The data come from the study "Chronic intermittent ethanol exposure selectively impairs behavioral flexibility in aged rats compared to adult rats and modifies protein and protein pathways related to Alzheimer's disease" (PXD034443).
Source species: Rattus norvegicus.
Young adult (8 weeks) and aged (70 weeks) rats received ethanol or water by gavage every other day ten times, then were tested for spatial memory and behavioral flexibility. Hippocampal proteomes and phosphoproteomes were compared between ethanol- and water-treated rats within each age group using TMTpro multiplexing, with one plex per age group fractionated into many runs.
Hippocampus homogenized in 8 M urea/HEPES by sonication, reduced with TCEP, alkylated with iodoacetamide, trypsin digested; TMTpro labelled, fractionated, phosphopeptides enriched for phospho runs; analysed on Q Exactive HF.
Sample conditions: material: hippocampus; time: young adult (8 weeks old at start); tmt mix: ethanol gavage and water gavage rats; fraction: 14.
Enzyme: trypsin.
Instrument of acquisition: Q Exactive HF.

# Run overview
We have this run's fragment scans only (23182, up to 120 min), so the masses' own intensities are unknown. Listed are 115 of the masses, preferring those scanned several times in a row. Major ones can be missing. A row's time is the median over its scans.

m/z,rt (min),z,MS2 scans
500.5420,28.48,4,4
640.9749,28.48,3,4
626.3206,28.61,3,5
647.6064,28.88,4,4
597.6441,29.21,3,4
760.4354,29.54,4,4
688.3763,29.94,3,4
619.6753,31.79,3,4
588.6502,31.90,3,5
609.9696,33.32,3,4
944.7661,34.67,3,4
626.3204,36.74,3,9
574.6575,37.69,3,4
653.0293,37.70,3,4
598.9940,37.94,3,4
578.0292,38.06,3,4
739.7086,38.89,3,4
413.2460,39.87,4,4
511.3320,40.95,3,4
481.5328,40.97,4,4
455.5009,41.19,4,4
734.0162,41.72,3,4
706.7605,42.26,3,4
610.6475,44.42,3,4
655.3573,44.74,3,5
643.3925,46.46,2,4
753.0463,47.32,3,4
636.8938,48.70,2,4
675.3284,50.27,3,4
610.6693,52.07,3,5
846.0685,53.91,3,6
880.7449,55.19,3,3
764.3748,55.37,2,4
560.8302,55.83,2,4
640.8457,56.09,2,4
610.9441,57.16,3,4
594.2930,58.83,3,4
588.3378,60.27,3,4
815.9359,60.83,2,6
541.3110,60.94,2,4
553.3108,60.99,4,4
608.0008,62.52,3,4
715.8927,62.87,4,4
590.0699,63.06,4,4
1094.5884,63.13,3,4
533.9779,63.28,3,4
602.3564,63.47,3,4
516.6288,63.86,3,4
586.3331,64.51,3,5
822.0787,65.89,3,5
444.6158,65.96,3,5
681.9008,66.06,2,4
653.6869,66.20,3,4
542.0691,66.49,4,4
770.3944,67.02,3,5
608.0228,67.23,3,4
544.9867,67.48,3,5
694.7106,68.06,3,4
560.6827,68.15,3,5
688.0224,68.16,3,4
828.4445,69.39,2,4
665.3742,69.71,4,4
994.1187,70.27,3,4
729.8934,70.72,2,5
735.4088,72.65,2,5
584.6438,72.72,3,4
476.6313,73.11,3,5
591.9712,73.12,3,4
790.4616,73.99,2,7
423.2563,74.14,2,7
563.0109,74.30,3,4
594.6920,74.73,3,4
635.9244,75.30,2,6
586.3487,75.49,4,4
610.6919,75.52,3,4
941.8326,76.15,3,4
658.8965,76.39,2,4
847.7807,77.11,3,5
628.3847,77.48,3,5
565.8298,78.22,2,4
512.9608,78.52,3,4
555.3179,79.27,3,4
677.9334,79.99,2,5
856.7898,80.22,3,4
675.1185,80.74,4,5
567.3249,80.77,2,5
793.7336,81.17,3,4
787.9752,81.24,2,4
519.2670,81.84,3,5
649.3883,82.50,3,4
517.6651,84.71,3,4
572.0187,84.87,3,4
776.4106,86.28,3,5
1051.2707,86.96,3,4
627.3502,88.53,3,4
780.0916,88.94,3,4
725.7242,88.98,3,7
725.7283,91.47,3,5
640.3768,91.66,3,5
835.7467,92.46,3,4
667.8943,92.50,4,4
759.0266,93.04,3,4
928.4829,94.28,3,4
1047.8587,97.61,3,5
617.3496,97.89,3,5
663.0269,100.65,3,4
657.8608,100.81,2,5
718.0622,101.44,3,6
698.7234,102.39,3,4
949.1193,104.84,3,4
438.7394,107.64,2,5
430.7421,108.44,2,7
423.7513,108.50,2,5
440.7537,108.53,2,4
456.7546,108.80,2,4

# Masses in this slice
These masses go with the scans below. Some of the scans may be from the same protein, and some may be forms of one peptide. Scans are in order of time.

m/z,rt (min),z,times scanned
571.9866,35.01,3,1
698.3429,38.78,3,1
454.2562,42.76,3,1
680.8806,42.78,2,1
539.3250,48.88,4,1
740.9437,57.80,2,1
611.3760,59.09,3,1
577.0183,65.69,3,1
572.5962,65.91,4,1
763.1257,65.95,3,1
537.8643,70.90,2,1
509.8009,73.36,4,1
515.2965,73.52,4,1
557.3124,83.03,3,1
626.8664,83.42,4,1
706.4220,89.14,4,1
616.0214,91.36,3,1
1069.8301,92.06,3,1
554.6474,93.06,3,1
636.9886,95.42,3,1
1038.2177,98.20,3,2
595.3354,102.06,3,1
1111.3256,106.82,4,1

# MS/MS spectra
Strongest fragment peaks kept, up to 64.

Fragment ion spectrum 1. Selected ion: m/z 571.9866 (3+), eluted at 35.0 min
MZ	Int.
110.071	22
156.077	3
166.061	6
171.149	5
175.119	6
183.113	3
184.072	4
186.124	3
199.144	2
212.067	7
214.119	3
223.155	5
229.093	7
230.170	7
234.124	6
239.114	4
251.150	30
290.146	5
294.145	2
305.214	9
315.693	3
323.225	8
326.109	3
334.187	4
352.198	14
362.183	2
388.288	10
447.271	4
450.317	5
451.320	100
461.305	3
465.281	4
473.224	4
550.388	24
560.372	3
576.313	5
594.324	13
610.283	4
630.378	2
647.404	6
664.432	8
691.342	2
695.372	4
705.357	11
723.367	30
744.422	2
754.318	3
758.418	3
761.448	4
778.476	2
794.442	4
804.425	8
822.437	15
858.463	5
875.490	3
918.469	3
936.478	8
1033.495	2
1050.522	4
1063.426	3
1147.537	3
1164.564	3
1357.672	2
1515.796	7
Fragment annotation:
immonium H: 110.071
internal-VN-CO: 186.124
internal-VN: 214.119
a2: 223.155
internal-NN: 229.093
internal-HT: 239.114
b2: 251.150
cleaved tag: 305.214
b3-H2O: 334.187
b3: 352.198
b6++: 362.183
b4-H2O: 447.271
y1: 451.320
b4: 465.281
internal-TLEE: 473.224
y2: 550.388
b5-H2O: 576.313
b5: 594.324
y3-NH3: 647.404
y3: 664.432
a6: 695.372
b6-H2O: 705.357
b6: 723.367
y4-NH3: 761.448
y4: 778.476
a7: 794.442
b7-H2O: 804.425
b7: 822.437
y5-NH3: 875.490
b8-H2O: 918.469
b8: 936.478
b9-NH3: 1033.495
b9: 1050.522
b10-NH3: 1147.537
b10: 1164.564
Candidate sequences: {"LHTLEEVNNNVK[TMTpro]": "very high"}

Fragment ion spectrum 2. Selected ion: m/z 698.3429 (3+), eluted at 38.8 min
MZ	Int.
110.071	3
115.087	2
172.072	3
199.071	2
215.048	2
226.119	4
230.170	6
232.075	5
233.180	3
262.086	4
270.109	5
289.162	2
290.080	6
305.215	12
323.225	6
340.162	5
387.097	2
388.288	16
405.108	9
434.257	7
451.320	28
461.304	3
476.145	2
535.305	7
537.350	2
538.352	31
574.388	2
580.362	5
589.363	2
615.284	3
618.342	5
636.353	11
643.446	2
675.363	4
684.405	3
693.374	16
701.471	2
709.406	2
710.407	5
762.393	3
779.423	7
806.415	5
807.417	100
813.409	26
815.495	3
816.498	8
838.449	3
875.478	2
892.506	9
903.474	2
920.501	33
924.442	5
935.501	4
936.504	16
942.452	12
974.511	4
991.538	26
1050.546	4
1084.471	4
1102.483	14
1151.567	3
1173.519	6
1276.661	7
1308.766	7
Fragment annotation:
internal-GN: 172.072
internal-AC[Carbamidomethyl]: 232.075
internal-C[Carbamidomethyl]E-CO: 262.086
internal-C[Carbamidomethyl]E: 290.080
cleaved tag: 305.215
internal-C[Carbamidomethyl]ED-H2O: 387.097
internal-C[Carbamidomethyl]ED: 405.108
b1: 434.257
y1: 451.320
internal-AC[Carbamidomethyl]ED: 476.145
b2: 535.305
y2: 538.352
b3-H2O: 618.342
b3: 636.353
b4-H2O: 675.363
b4: 693.374
a5: 779.423
b5: 807.417
y4: 813.409
a6: 892.506
b6-NH3: 903.474
b6: 920.501
y5-H2O: 924.442
y5: 942.452
b7-NH3: 974.511
b7: 991.538
y6-H2O: 1084.471
y6: 1102.483
b8: 1151.567
y7: 1173.519
Candidate sequences: {"[TMTpro]-ETTGNIAC[Carbamidomethyl]EDC[Carbamidomethyl]SK[TMTpro]": "very high"}

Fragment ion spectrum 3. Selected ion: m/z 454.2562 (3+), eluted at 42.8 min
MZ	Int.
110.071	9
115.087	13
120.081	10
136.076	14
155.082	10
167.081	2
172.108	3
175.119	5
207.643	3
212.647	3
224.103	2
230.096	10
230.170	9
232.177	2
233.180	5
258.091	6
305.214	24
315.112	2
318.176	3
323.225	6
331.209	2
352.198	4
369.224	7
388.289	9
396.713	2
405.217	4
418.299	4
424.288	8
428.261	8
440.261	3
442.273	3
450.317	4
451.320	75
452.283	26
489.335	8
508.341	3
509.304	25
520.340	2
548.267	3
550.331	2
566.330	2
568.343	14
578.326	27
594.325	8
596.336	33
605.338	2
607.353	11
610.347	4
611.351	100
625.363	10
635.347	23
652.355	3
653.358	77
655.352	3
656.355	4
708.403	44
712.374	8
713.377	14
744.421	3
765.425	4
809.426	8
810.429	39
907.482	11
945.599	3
Fragment annotation:
immonium F: 120.081
internal-GP: 155.082
internal-PC[Carbamidomethyl]-CO: 230.096
internal-PC[Carbamidomethyl]: 258.091
cleaved tag: 305.214
internal-GPC[Carbamidomethyl]: 315.112
a1: 424.288
y1: 451.320
b1: 452.283
b2: 509.304
a3: 568.343
b3-H2O: 578.326
y2-NH3: 594.325
b3: 596.336
y2: 611.351
a4: 625.363
b4-H2O: 635.347
b4: 653.358
y3: 708.403
y4: 765.425
Candidate sequences: {"[TMTpro]-FGSGPC[Carbamidomethyl]K[TMTpro]": "very high"}

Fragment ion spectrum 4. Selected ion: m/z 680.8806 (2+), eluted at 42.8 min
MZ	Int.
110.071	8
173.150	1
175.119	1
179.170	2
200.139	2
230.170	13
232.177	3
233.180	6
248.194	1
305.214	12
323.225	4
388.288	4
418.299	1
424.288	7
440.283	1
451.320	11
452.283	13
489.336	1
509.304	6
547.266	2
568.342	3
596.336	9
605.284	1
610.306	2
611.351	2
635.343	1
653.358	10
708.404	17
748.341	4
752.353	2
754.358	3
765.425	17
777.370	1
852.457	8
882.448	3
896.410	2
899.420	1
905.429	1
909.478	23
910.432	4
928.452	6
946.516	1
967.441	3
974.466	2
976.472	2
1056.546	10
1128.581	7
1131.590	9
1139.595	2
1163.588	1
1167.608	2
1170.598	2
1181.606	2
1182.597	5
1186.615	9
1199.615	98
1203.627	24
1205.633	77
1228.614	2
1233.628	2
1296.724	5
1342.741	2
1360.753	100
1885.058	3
The same neutral mass as scan 3, at another charge and at about the same time. The peaks in common include that scan's b1, b2, b3, b4, y1, y2, y3 and y4.
Fragment annotation:
cleaved tag: 305.214
a1: 424.288
y1: 451.320
b1: 452.283
b2: 509.304
a3: 568.342
b3: 596.336
y2: 611.351
b4-H2O: 635.343
b4: 653.358
y3: 708.404
y4: 765.425
y5: 852.457
a6: 882.448
y6: 909.478
b6: 910.432
precursor: 1360.753
Candidate sequences: {"[TMTpro]-FGSGPC[Carbamidomethyl]K[TMTpro]": "very high"}

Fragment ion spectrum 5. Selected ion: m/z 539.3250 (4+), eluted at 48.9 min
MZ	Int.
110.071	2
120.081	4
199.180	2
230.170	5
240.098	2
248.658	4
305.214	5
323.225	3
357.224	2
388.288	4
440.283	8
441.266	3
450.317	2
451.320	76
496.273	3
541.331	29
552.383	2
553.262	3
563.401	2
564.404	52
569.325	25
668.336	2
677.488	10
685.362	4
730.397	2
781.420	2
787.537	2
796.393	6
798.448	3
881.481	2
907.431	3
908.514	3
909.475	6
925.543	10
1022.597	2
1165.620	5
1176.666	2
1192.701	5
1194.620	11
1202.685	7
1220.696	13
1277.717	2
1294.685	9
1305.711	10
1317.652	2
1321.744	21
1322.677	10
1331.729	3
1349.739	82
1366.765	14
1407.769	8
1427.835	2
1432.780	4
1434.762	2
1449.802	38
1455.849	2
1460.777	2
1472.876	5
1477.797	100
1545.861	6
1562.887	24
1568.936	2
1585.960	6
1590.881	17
Fragment annotation:
cleaved tag: 305.214
internal-LSR: 357.224
y1: 451.320
a2: 541.331
internal-PPTEQ: 553.262
y2: 564.404
b2: 569.325
y3: 677.488
b10-H2O++: 730.397
y4-H2O: 787.537
b5-NH3: 908.514
b5: 925.543
b6: 1022.597
a8: 1192.701
b8-H2O: 1202.685
b8: 1220.696
a9: 1321.744
b9-H2O: 1331.729
b9: 1349.739
a10: 1449.802
y10-NH3: 1455.849
b10-NH3: 1460.777
y10: 1472.876
b10: 1477.797
a11: 1562.887
y11-NH3: 1568.936
y11: 1585.960
b11: 1590.881
Candidate sequences: {"[TMTpro]-TYLSRPPTEQLLK[TMTpro]": "very high"}

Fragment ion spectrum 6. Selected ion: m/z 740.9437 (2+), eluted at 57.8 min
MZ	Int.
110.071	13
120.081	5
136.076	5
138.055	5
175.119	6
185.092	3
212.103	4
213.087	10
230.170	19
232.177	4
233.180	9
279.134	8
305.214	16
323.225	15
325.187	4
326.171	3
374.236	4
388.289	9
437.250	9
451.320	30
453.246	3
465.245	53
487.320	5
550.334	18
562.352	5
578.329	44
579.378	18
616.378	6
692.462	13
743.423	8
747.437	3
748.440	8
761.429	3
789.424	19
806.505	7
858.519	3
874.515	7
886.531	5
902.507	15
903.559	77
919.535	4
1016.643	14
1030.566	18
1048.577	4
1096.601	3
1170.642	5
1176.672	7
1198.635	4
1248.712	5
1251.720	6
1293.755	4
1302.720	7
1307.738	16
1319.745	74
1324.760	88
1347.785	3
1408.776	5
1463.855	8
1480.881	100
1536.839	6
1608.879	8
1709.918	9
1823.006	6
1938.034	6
Fragment annotation:
cleaved tag: 305.214
internal-LPN: 325.187
a1: 437.250
y1: 451.320
internal-PNLQ: 453.246
b1: 465.245
a2: 550.334
y2-NH3: 562.352
b2: 578.329
y2: 579.378
y3: 692.462
a4: 761.429
b4: 789.424
y4: 806.505
a5: 874.515
y5-NH3: 886.531
b5: 902.507
y5: 903.559
y6: 1016.643
b6: 1030.566
precursor: 1480.881
Candidate sequences: {"[TMTpro]-C[Carbamidomethyl]LPNLQK[TMTpro]": "very high"}

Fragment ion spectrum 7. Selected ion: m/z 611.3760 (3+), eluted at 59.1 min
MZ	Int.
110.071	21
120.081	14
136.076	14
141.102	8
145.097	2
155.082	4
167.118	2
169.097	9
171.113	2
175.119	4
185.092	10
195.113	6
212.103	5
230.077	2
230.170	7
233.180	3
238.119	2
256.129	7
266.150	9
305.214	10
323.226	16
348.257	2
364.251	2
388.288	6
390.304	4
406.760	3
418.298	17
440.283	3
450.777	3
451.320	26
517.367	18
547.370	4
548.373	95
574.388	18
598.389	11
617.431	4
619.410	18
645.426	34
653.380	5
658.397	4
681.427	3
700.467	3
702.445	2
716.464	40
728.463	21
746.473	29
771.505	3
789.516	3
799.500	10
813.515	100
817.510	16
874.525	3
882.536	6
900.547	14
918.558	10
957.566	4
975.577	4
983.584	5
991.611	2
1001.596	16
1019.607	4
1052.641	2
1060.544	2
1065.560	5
Fragment annotation:
internal-PA-CO: 141.102
internal-PP-CO: 167.118
internal-PA: 169.097
internal-PP: 195.113
internal-PPA: 266.150
cleaved tag: 305.214
a1: 390.304
b1: 418.298
y1: 451.320
b2: 517.367
y2: 548.373
b3: 574.388
a4: 617.431
y3: 619.410
b4: 645.426
y4: 716.464
b5-H2O: 728.463
b5: 746.473
a6: 789.516
b6-H2O: 799.500
y5: 813.515
b6: 817.510
b7-H2O: 900.547
b7: 918.558
a8: 991.611
b8-H2O: 1001.596
b8: 1019.607
Candidate sequences: {"[TMTpro]-LVGATATTPPAPK[TMTpro]": "very high"}

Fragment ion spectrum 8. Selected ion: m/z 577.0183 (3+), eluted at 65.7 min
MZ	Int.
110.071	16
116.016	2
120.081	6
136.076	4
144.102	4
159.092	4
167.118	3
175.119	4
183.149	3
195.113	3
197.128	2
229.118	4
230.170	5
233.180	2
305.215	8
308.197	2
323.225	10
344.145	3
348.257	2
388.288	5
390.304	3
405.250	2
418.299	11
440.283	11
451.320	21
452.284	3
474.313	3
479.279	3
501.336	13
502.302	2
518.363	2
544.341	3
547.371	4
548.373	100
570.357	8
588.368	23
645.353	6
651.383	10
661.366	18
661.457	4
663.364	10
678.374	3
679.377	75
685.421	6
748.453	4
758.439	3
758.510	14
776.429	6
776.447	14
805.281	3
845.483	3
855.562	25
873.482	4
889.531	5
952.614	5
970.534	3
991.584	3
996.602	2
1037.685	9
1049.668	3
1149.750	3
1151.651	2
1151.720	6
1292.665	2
Fragment annotation:
internal-PP-CO: 167.118
internal-PP: 195.113
cleaved tag: 305.215
internal-PPI: 308.197
a1: 390.304
internal-PPPI: 405.250
b1: 418.299
y1: 451.320
b2-H2O: 501.336
internal-PPPPI: 502.302
y2: 548.373
a3: 651.383
b3-H2O: 661.366
y3: 661.457
b3: 679.377
y4: 758.510
b4: 776.429
a5: 845.483
y5: 855.562
b5: 873.482
y6: 952.614
b6: 970.534
y7: 1049.668
Candidate sequences: {"[TMTpro]-ITC[Carbamidomethyl]PPPPIPK[TMTpro] as its M+1 isotope": "very high"}

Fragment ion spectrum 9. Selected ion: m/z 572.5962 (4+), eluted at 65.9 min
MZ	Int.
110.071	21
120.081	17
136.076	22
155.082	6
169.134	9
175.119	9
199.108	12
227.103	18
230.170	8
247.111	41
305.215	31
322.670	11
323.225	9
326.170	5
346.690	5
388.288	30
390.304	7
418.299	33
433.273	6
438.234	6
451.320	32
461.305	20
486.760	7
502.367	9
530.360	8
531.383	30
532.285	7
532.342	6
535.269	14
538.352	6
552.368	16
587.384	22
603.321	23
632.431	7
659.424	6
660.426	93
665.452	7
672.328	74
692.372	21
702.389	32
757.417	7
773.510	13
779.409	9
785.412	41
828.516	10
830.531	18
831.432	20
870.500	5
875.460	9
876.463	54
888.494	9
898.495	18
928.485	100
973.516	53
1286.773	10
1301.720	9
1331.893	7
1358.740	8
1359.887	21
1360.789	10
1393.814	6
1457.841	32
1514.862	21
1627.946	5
Fragment annotation:
y1: 175.119
cleaved tag: 305.215
internal-PEV: 326.170
a1: 390.304
b1: 418.299
b2: 531.383
y4: 532.285
internal-GPK[TMTpro]: 587.384
y5: 603.321
a3: 632.431
b3: 660.426
y6: 702.389
b4: 773.510
b5: 830.531
y7: 831.432
y8: 928.485
a7: 1331.893
b7: 1359.887
y9: 1360.789
y10: 1457.841
y11: 1514.862
y12: 1627.946
Candidate sequences: {"[TMTpro]-LLELGPK[TMTpro]PEVAQQTR": "very high"}

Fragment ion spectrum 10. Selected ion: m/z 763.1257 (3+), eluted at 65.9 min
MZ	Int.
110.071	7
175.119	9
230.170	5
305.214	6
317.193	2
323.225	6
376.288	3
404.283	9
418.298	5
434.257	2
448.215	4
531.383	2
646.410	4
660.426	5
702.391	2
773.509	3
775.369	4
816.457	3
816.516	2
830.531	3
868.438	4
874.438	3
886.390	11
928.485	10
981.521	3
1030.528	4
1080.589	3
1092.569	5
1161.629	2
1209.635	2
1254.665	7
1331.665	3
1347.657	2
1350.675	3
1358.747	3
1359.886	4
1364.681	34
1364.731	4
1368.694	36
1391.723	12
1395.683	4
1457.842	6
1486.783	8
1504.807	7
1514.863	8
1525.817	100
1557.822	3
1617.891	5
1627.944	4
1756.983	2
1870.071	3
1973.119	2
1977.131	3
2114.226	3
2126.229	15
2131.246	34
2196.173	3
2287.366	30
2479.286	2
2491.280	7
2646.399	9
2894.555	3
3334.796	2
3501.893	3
The same neutral mass as scan 9, at another charge and at about the same time. Recurring here: that scan's b5, b7, y1, y6, y8, y10, y11 and y12.
Fragment annotation:
y1: 175.119
cleaved tag: 305.214
b1: 418.298
b2: 531.383
b3: 660.426
y6: 702.391
b4: 773.509
b5: 830.531
y8: 928.485
b7: 1359.886
y10: 1457.842
y11: 1514.863
y12: 1627.944
y13: 1756.983
y14: 1870.071
precursor: 2287.366
Candidate sequences: {"[TMTpro]-LLELGPK[TMTpro]PEVAQQTR": "high"}

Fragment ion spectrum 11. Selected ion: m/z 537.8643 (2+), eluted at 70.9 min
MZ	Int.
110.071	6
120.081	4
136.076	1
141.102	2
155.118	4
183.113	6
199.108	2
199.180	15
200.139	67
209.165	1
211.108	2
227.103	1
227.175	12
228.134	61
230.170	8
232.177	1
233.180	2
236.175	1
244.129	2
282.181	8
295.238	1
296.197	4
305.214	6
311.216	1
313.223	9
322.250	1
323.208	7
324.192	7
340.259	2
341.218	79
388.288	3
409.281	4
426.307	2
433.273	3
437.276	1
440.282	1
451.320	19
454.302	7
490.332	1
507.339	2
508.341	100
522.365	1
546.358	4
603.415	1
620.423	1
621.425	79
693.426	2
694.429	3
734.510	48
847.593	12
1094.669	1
Fragment annotation:
internal-LL-CO: 199.180
a2: 200.139
b2-NH3: 211.108
internal-LL: 227.175
b2: 228.134
cleaved tag: 305.214
a3: 313.223
b3-H2O: 323.208
b3-NH3: 324.192
internal-LLL: 340.259
b3: 341.218
a4: 426.307
b4-NH3: 437.276
y1: 451.320
b4: 454.302
y2-H2O: 490.332
y2: 508.341
y3-H2O: 603.415
y3: 621.425
y4: 734.510
y5: 847.593
Candidate sequences: {"NLLLLGK[TMTpro]": "high", "NLLILGK[TMTpro]": "very low"}
Mass alone cannot separate the I and L versions.

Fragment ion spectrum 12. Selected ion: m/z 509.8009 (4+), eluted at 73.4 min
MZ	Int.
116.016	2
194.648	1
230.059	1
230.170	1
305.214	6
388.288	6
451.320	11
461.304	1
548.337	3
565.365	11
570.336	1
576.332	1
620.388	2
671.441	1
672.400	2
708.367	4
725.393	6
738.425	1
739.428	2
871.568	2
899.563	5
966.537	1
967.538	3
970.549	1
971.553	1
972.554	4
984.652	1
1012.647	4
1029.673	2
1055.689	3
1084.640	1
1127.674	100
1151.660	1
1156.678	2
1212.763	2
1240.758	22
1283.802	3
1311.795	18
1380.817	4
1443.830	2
Fragment annotation:
cleaved tag: 305.214
y1: 451.320
y2-NH3: 548.337
y2: 565.365
b3-NH3: 672.400
y3-NH3: 708.367
y3: 725.393
a5: 871.568
b5: 899.563
a6: 984.652
b6: 1012.647
b7: 1127.674
a8: 1212.763
b8: 1240.758
a9: 1283.802
b9: 1311.795
y10-NH3: 1443.830
Candidate sequences: {"[TMTpro]-DRLPLLDIAC[Carbamidomethyl]NK[TMTpro]": "very high"}

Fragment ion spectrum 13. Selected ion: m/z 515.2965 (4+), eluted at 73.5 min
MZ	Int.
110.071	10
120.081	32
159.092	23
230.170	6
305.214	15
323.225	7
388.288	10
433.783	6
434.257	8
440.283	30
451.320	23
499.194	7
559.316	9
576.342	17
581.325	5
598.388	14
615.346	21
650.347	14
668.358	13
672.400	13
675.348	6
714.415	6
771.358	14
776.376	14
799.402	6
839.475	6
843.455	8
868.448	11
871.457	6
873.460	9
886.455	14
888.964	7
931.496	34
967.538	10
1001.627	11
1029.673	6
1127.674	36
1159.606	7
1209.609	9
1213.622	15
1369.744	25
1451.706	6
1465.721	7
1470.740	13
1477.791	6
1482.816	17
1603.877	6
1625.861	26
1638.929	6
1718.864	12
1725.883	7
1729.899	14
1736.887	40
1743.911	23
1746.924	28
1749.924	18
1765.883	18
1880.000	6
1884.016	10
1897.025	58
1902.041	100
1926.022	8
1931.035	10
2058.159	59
Fragment annotation: none
Candidate sequences: none found

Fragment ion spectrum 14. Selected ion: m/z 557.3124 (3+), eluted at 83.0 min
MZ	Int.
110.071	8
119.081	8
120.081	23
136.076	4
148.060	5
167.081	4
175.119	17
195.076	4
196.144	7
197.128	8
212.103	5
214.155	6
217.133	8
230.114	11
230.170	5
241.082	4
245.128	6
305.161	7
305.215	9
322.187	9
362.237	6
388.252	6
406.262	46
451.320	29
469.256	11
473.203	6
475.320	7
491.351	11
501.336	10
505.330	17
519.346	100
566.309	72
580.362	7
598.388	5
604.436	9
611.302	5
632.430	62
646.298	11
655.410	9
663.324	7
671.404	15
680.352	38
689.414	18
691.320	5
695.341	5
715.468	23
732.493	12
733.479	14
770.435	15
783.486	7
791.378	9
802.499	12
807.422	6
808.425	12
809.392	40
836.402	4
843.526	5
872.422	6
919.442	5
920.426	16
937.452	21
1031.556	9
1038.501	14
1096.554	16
Fragment annotation:
immonium F: 120.081
y1: 175.119
internal-NP: 212.103
internal-PF-CO: 217.133
internal-TQ: 230.114
internal-PF: 245.128
y2-NH3: 305.161
cleaved tag: 305.215
y2: 322.187
b1: 406.262
y3: 469.256
internal-TQEN: 473.203
a2: 491.351
b2-H2O: 501.336
b2: 519.346
y4: 566.309
a3: 604.436
b3: 632.430
y5-NH3: 663.324
y5: 680.352
b4-H2O: 715.468
b4: 733.479
y6-H2O: 791.378
y6: 809.392
b5-H2O: 843.526
y7-H2O: 919.442
y7-NH3: 920.426
y7: 937.452
y8: 1038.501
Candidate sequences: {"[TMTpro]-TLLTQENPFFR": "very high"}

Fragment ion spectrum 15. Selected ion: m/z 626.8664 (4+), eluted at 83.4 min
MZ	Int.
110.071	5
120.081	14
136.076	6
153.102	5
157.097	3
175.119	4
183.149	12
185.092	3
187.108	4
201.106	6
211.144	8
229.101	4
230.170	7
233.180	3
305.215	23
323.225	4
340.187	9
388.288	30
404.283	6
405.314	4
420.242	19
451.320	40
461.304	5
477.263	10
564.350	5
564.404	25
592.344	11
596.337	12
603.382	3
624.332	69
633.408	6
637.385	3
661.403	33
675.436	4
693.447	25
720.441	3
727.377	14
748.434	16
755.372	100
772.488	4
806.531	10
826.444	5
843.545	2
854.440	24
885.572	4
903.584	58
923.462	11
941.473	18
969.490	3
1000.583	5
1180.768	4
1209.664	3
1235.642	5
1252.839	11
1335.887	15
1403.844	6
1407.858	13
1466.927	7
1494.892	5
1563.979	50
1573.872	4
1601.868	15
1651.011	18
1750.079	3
Fragment annotation:
immonium F: 120.081
internal-SP-CO: 157.097
internal-PL-CO: 183.149
internal-SP: 185.092
internal-VS: 187.108
internal-PM-CO: 201.106
internal-PL: 211.144
internal-PM: 229.101
cleaved tag: 305.215
internal-PLE: 340.187
b1: 420.242
y1: 451.320
b2: 477.263
internal-MK[TMTpro]: 564.350
y2: 564.404
a3: 596.337
b3: 624.332
internal-PMK[TMTpro]: 661.403
y3-H2O: 675.436
y3: 693.447
a4: 727.377
internal-SPMK[TMTpro]: 748.434
b4: 755.372
internal-K[TMTpro]PLE: 772.488
y4: 806.531
a5: 826.444
b5: 854.440
y5-H2O: 885.572
y5: 903.584
b6-H2O: 923.462
b6: 941.473
internal-PMK[TMTpro]PLE: 1000.583
y6: 1335.887
y7: 1466.927
y8: 1563.979
a9: 1573.872
b9: 1601.868
y9: 1651.011
y10: 1750.079
Candidate sequences: {"[TMTpro]-N[Deamidated]GFMVSPMK[TMTpro]PLEIK[TMTpro]": "very high"}

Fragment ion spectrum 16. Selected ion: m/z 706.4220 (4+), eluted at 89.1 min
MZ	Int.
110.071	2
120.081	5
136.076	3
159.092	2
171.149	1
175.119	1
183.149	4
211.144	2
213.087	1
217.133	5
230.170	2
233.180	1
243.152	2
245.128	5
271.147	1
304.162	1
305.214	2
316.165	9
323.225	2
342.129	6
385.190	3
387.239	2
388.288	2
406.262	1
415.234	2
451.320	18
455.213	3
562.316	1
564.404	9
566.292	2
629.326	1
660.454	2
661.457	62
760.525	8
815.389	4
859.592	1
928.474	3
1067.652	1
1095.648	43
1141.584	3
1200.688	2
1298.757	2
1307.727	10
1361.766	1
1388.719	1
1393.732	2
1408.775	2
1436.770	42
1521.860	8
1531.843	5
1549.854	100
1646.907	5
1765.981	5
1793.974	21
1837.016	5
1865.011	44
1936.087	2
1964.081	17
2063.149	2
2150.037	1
Fragment annotation:
immonium F: 120.081
internal-LP-CO: 183.149
internal-LP: 211.144
internal-PD: 213.087
internal-PF-CO: 217.133
internal-PF: 245.128
cleaved tag: 305.214
internal-PFA: 316.165
internal-PDE: 342.129
b1: 406.262
internal-PFAV: 415.234
y1: 451.320
internal-PDEL: 455.213
y2: 564.404
b2: 566.292
y3: 661.457
y4: 760.525
y5: 859.592
a4: 1067.652
b4: 1095.648
y16-NH3++: 1200.688
b6: 1307.727
a7: 1408.775
b7: 1436.770
a8: 1521.860
b8-H2O: 1531.843
b8: 1549.854
b9: 1646.907
a10: 1765.981
b10: 1793.974
a11: 1837.016
b11: 1865.011
a12: 1936.087
b12: 1964.081
b13: 2063.149
Candidate sequences: {"[TMTpro]-TC[Carbamidomethyl]PK[TMTpro]PDELPFAVVVPLK[TMTpro]": "very high"}

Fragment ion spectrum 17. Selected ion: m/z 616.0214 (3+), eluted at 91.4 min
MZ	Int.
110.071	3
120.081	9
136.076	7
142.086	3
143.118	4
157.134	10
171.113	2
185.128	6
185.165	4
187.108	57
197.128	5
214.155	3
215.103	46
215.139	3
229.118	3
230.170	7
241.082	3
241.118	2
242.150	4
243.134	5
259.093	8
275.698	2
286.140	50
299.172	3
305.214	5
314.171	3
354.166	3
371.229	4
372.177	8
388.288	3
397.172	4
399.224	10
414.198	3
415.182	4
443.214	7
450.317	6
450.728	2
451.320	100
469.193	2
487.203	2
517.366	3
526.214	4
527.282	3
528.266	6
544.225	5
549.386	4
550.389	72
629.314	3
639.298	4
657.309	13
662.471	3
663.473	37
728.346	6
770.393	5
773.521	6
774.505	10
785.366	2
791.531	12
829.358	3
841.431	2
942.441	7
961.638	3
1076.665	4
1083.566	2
Fragment annotation:
internal-VA-CO: 143.118
internal-AI-CO: 157.134
internal-VA: 171.113
internal-AI: 185.128
a2: 187.108
internal-LQ-CO: 214.155
b2: 215.103
internal-IE-CO: 215.139
internal-ID: 229.118
internal-EE-H2O: 241.082
internal-LQ: 242.150
internal-IE: 243.134
internal-EE: 259.093
y2++: 275.698
b3: 286.140
internal-GLQ: 299.172
cleaved tag: 305.214
internal-AIE: 314.171
internal-IEE-H2O: 354.166
a4: 371.229
internal-IEE: 372.177
b4: 399.224
internal-DGLQ: 414.198
internal-EIDG: 415.182
internal-AIEE: 443.214
y1: 451.320
internal-EEID: 487.203
b5: 528.266
y2: 550.389
a6: 629.314
b6-H2O: 639.298
b6: 657.309
y3: 663.473
b7: 770.393
y4-H2O: 773.521
y4-NH3: 774.505
y4: 791.531
b9: 942.441
y6: 961.638
y7: 1076.665
Candidate sequences: {"DVAIEEIDGLQLVK[TMTpro]": "very high"}

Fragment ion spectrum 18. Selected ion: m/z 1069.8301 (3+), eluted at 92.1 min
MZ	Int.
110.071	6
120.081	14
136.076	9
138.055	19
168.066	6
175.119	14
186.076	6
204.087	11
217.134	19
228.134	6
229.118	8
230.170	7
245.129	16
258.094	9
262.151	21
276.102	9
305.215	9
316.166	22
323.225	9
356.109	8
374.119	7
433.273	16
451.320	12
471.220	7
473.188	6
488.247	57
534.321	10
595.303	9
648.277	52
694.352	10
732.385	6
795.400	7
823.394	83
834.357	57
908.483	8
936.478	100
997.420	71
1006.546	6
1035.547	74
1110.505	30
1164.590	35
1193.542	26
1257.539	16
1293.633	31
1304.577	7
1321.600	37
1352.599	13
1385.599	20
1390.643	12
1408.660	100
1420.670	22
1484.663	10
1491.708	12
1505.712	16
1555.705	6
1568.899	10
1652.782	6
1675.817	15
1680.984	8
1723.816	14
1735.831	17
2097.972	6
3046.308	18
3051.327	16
Fragment annotation:
immonium F: 120.081
immonium Y: 136.076
y1: 175.119
internal-PF-CO: 217.134
internal-VQ: 228.134
internal-VE: 229.118
internal-PF: 245.129
y2: 262.151
internal-QM[Oxidation]: 276.102
cleaved tag: 305.215
internal-PFA: 316.166
internal-EED-H2O: 356.109
internal-EED: 374.119
b1: 433.273
y4-NH3: 471.220
internal-VEED: 473.188
y4: 488.247
b2: 534.321
y5: 648.277
b3: 694.352
a4: 795.400
b4: 823.394
y6: 834.357
a5: 908.483
b5: 936.478
y7: 997.420
b6: 1035.547
y8: 1110.505
b7: 1164.590
y9-CH4SO: 1193.542
y9: 1257.539
b8: 1293.633
y10-CH4SO: 1321.600
y10: 1385.599
b9-H2O: 1390.643
b9: 1408.660
y11-CH4SO: 1420.670
y11: 1484.663
y12-CH4SO: 1491.708
b10: 1505.712
y12: 1555.705
b11: 1652.782
b12: 1723.816
y14-CH4SO: 1735.831
b15: 2097.972
Candidate sequences: {"[TMTpro]-QTC[Carbamidomethyl]EIVEEDPFAVQM[Oxidation]IYWC[Carbamidomethyl]PESR": "very high"}

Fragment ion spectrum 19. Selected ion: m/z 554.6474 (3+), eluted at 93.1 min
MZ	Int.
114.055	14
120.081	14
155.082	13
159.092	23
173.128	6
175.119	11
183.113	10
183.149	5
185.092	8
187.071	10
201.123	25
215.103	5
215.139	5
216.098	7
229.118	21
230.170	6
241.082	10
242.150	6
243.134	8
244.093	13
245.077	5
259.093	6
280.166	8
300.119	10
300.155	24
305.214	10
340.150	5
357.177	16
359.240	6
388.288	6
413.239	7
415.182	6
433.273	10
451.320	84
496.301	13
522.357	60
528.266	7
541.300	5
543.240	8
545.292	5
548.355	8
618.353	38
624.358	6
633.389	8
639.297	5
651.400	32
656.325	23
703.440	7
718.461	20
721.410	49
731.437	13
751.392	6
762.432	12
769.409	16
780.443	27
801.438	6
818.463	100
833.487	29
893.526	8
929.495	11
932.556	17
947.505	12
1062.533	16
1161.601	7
Fragment annotation:
a2: 201.123
b2: 229.118
b3: 300.155
cleaved tag: 305.214
internal-LDQ: 357.177
b4: 413.239
internal-DALD: 415.182
y1: 451.320
y2: 522.357
b5: 528.266
y3-H2O: 633.389
b6-NH3: 639.297
y3: 651.400
b6: 656.325
b7-H2O: 751.392
y4-H2O: 762.432
b7: 769.409
y4: 780.443
y5: 893.526
Candidate sequences: {"LDALDQLLEEAK[TMTpro]": "very high"}

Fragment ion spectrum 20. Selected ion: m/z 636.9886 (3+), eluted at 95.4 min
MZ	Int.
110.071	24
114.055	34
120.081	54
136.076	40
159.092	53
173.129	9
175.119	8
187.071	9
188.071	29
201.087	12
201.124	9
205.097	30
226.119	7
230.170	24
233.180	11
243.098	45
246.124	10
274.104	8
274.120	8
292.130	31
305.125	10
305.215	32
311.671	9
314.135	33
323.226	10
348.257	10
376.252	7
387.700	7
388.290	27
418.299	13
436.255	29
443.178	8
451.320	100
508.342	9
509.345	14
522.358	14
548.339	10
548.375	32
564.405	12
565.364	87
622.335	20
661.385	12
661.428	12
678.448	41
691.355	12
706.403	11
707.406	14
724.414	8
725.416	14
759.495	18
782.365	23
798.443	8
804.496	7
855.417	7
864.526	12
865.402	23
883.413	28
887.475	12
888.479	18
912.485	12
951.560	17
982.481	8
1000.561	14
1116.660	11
Fragment annotation:
b1: 114.055
immonium W: 159.092
b2: 243.098
internal-GES: 274.104
cleaved tag: 305.215
b3: 314.135
b4: 443.178
y1: 451.320
y2-NH3: 548.339
y2: 565.364
y3-NH3: 661.428
y3: 678.448
y4: 864.526
y5: 951.560
Candidate sequences: {"[Acetyl]-AEAEGESLESWLNK[TMTpro]": "very high"}

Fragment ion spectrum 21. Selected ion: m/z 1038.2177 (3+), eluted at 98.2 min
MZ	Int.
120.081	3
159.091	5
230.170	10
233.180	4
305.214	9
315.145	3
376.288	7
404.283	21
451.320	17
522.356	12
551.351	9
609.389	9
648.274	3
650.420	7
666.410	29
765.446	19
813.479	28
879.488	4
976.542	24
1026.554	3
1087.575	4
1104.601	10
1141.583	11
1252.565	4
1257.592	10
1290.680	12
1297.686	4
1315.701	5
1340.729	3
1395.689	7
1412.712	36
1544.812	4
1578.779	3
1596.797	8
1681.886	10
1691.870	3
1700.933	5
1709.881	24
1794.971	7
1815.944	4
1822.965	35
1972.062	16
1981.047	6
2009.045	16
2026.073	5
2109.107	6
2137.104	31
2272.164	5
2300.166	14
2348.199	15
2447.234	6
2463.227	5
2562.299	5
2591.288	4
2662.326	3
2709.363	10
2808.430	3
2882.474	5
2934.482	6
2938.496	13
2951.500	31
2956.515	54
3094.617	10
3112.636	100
Fragment annotation:
immonium F: 120.081
immonium W: 159.091
cleaved tag: 305.214
internal-WQ: 315.145
a1: 376.288
b1: 404.283
y1: 451.320
y2: 522.356
b2: 551.351
y3: 609.389
b3: 650.420
y4: 666.410
b4: 765.446
y5: 813.479
b5: 879.488
y6: 976.542
b6: 1026.554
y7-NH3: 1087.575
y7: 1104.601
b7: 1141.583
y8: 1290.680
b8: 1297.686
b9-NH3: 1395.689
b9: 1412.712
b11-H2O: 1578.779
b11: 1596.797
a12: 1681.886
b12-H2O: 1691.870
y12: 1700.933
b12: 1709.881
a13: 1794.971
y13: 1815.944
b13: 1822.965
y14: 1972.062
a14: 1981.047
b14: 2009.045
a15: 2109.107
b15: 2137.104
a16: 2272.164
b16: 2300.166
y17: 2348.199
b17: 2447.234
y18: 2463.227
y19: 2562.299
b19: 2591.288
b20: 2662.326
y20: 2709.363
precursor: 3112.636
Candidate sequences: {"[TMTpro]-VFVDNFDRDPSLIWQYFGSAK[TMTpro]": "very high"}

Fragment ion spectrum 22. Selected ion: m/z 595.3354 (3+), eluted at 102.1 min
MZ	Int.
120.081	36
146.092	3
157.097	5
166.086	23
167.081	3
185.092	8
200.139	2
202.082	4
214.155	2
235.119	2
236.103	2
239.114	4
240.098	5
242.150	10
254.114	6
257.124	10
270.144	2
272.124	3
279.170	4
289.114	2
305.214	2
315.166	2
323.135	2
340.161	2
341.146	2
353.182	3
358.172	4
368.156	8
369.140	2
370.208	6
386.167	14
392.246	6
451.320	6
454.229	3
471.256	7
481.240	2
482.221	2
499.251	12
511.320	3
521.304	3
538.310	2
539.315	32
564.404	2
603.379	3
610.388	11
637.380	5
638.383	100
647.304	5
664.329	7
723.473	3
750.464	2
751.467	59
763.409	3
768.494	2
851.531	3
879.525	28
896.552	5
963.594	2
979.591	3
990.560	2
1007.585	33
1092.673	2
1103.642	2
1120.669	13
Fragment annotation:
immonium F: 120.081
internal-PS-CO: 157.097
y1: 166.086
internal-PS-H2O: 167.081
internal-PS: 185.092
internal-SN: 202.082
internal-IQ-CO: 214.155
internal-IQ: 242.150
internal-PSS-H2O: 254.114
internal-QQ: 257.124
internal-PSS: 272.124
y2: 279.170
internal-SSN: 289.114
cleaved tag: 305.214
internal-SNL: 315.166
internal-IQQ: 370.208
internal-PSSN: 386.167
b1: 392.246
internal-PSSNL: 499.251
a2: 511.320
b2-H2O: 521.304
b2: 539.315
a3: 610.388
b3: 638.383
y6-NH3: 647.304
y6: 664.329
a4: 723.473
b4: 751.467
a5: 851.531
b5: 879.525
a6: 979.591
b6-NH3: 990.560
b6: 1007.585
a7: 1092.673
b7-NH3: 1103.642
b7: 1120.669
Candidate sequences: {"[TMTpro]-SFVIQQIPSSNLF": "very high"}

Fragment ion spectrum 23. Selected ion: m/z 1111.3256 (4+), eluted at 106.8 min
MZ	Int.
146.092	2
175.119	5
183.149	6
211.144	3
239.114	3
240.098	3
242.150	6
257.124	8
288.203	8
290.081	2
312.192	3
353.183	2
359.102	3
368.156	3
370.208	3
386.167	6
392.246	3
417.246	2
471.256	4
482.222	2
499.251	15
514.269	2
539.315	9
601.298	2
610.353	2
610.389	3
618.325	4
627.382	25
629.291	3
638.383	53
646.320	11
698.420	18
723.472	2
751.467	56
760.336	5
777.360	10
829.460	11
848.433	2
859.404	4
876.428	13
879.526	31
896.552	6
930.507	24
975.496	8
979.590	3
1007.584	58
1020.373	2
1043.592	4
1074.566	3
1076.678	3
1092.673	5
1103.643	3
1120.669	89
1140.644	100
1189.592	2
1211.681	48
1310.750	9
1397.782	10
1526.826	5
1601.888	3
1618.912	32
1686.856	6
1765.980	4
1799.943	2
Against scan 22, the neutral mass is about 2658.29 Da heavier. Shared peaks include scan 22's b1, b2, b3, b4, b5, b6 and b7.
Fragment annotation:
y1: 175.119
internal-IP-CO: 183.149
internal-IP: 211.144
internal-IQ: 242.150
internal-QQ: 257.124
y2: 288.203
internal-C[Carbamidomethyl]E: 290.081
internal-PIT: 312.192
internal-IQQ: 370.208
internal-PSSN: 386.167
b1: 392.246
y3: 417.246
internal-PSSNL: 499.251
internal-PITMA: 514.269
b2: 539.315
y5-NH3: 610.353
a3: 610.389
y5: 627.382
b3: 638.383
internal-PSSNLF: 646.320
y6: 698.420
a4: 723.472
b4: 751.467
y7: 829.460
b5: 879.526
y8: 930.507
a6: 979.590
b6: 1007.584
y9: 1043.592
a7: 1092.673
b7-NH3: 1103.643
b7: 1120.669
y10: 1140.644
y11: 1211.681
y12: 1310.750
y13: 1397.782
y14: 1526.826
b12-NH3: 1601.888
b12: 1618.912
y15: 1686.856
b13: 1765.980
y16: 1799.943
Candidate sequences: {"[TMTpro]-SFVIQQIPSSNLFMVVVDSSC[Carbamidomethyl]LC[Carbamidomethyl]ESVAPITMAPIEIR": "very high"}

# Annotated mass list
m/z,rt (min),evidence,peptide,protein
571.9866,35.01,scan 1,LHTLEEVNNNVK[TMTpro],Gga3
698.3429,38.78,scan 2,[TMTpro]-ETTGNIAC[Carbamidomethyl]EDC[Carbamidomethyl]SK[TMTpro],Cacna2d3
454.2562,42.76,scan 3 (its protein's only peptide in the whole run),[TMTpro]-FGSGPC[Carbamidomethyl]K[TMTpro],Apmap (rests on one peptide)
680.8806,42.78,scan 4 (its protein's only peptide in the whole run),[TMTpro]-FGSGPC[Carbamidomethyl]K[TMTpro],Apmap (rests on one peptide)
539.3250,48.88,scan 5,[TMTpro]-TYLSRPPTEQLLK[TMTpro],Mink1
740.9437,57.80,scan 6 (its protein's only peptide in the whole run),[TMTpro]-C[Carbamidomethyl]LPNLQK[TMTpro],Lrrtm4 (rests on one peptide)
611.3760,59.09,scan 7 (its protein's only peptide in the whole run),[TMTpro]-LVGATATTPPAPK[TMTpro],Fyttd1 (rests on one peptide)
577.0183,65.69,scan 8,[TMTpro]-ITC[Carbamidomethyl]PPPPIPK[TMTpro] as its M+1 isotope,Apoh
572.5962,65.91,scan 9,[TMTpro]-LLELGPK[TMTpro]PEVAQQTR,Copa
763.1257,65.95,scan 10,[TMTpro]-LLELGPK[TMTpro]PEVAQQTR,Copa
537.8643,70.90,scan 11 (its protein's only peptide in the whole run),NLLLLGK[TMTpro],Rmdn1 (or a close relative) (rests on one peptide)
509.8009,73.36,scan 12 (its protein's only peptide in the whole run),[TMTpro]-DRLPLLDIAC[Carbamidomethyl]NK[TMTpro],Phyhip (rests on one peptide)
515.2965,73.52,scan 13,no label,-
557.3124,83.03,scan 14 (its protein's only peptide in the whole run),[TMTpro]-TLLTQENPFFR,Nsun2 (rests on one peptide)
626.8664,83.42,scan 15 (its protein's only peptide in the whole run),[TMTpro]-N[Deamidated]GFMVSPMK[TMTpro]PLEIK[TMTpro],Dpp9 (rests on one peptide)
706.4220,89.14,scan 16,[TMTpro]-TC[Carbamidomethyl]PK[TMTpro]PDELPFAVVVPLK[TMTpro],Apoh
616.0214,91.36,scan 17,DVAIEEIDGLQLVK[TMTpro],Cacna2d3
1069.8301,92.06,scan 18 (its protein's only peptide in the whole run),[TMTpro]-QTC[Carbamidomethyl]EIVEEDPFAVQM[Oxidation]IYWC[Carbamidomethyl]PESR,Stxbp5l (rests on one peptide)
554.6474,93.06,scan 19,LDALDQLLEEAK[TMTpro],Gga3
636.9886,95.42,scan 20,[Acetyl]-AEAEGESLESWLNK[TMTpro],Gga3
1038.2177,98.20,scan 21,[TMTpro]-VFVDNFDRDPSLIWQYFGSAK[TMTpro],Cacna2d3
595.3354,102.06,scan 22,[TMTpro]-SFVIQQIPSSNLF,Cacna2d3
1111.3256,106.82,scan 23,[TMTpro]-SFVIQQIPSSNLFMVVVDSSC[Carbamidomethyl]LC[Carbamidomethyl]ESVAPITMAPIEIR,Cacna2d3

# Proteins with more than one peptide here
- Scans 1, 19 and 20: 3 peptides of ADP-ribosylation factor-binding protein GGA3 (Gga3, A0A0G2JV04). These scans cover residues 2-15, 215-226 and 512-523 of its 727 residues.
- Scans 2, 17, 21, 22 and 23: 5 peptides of Voltage-dependent calcium channel subunit alpha-2/delta-3 (Cacna2d3, Q8CFG5). These scans cover residues 76-89, 198-218 and 978-1027 of its 1085 residues.
- Scans 8 and 16: 2 peptides of Beta-2-glycoprotein 1 (Apoh, A6HK92). These scans cover residues 22-38 and 140-149 of its 345 residues.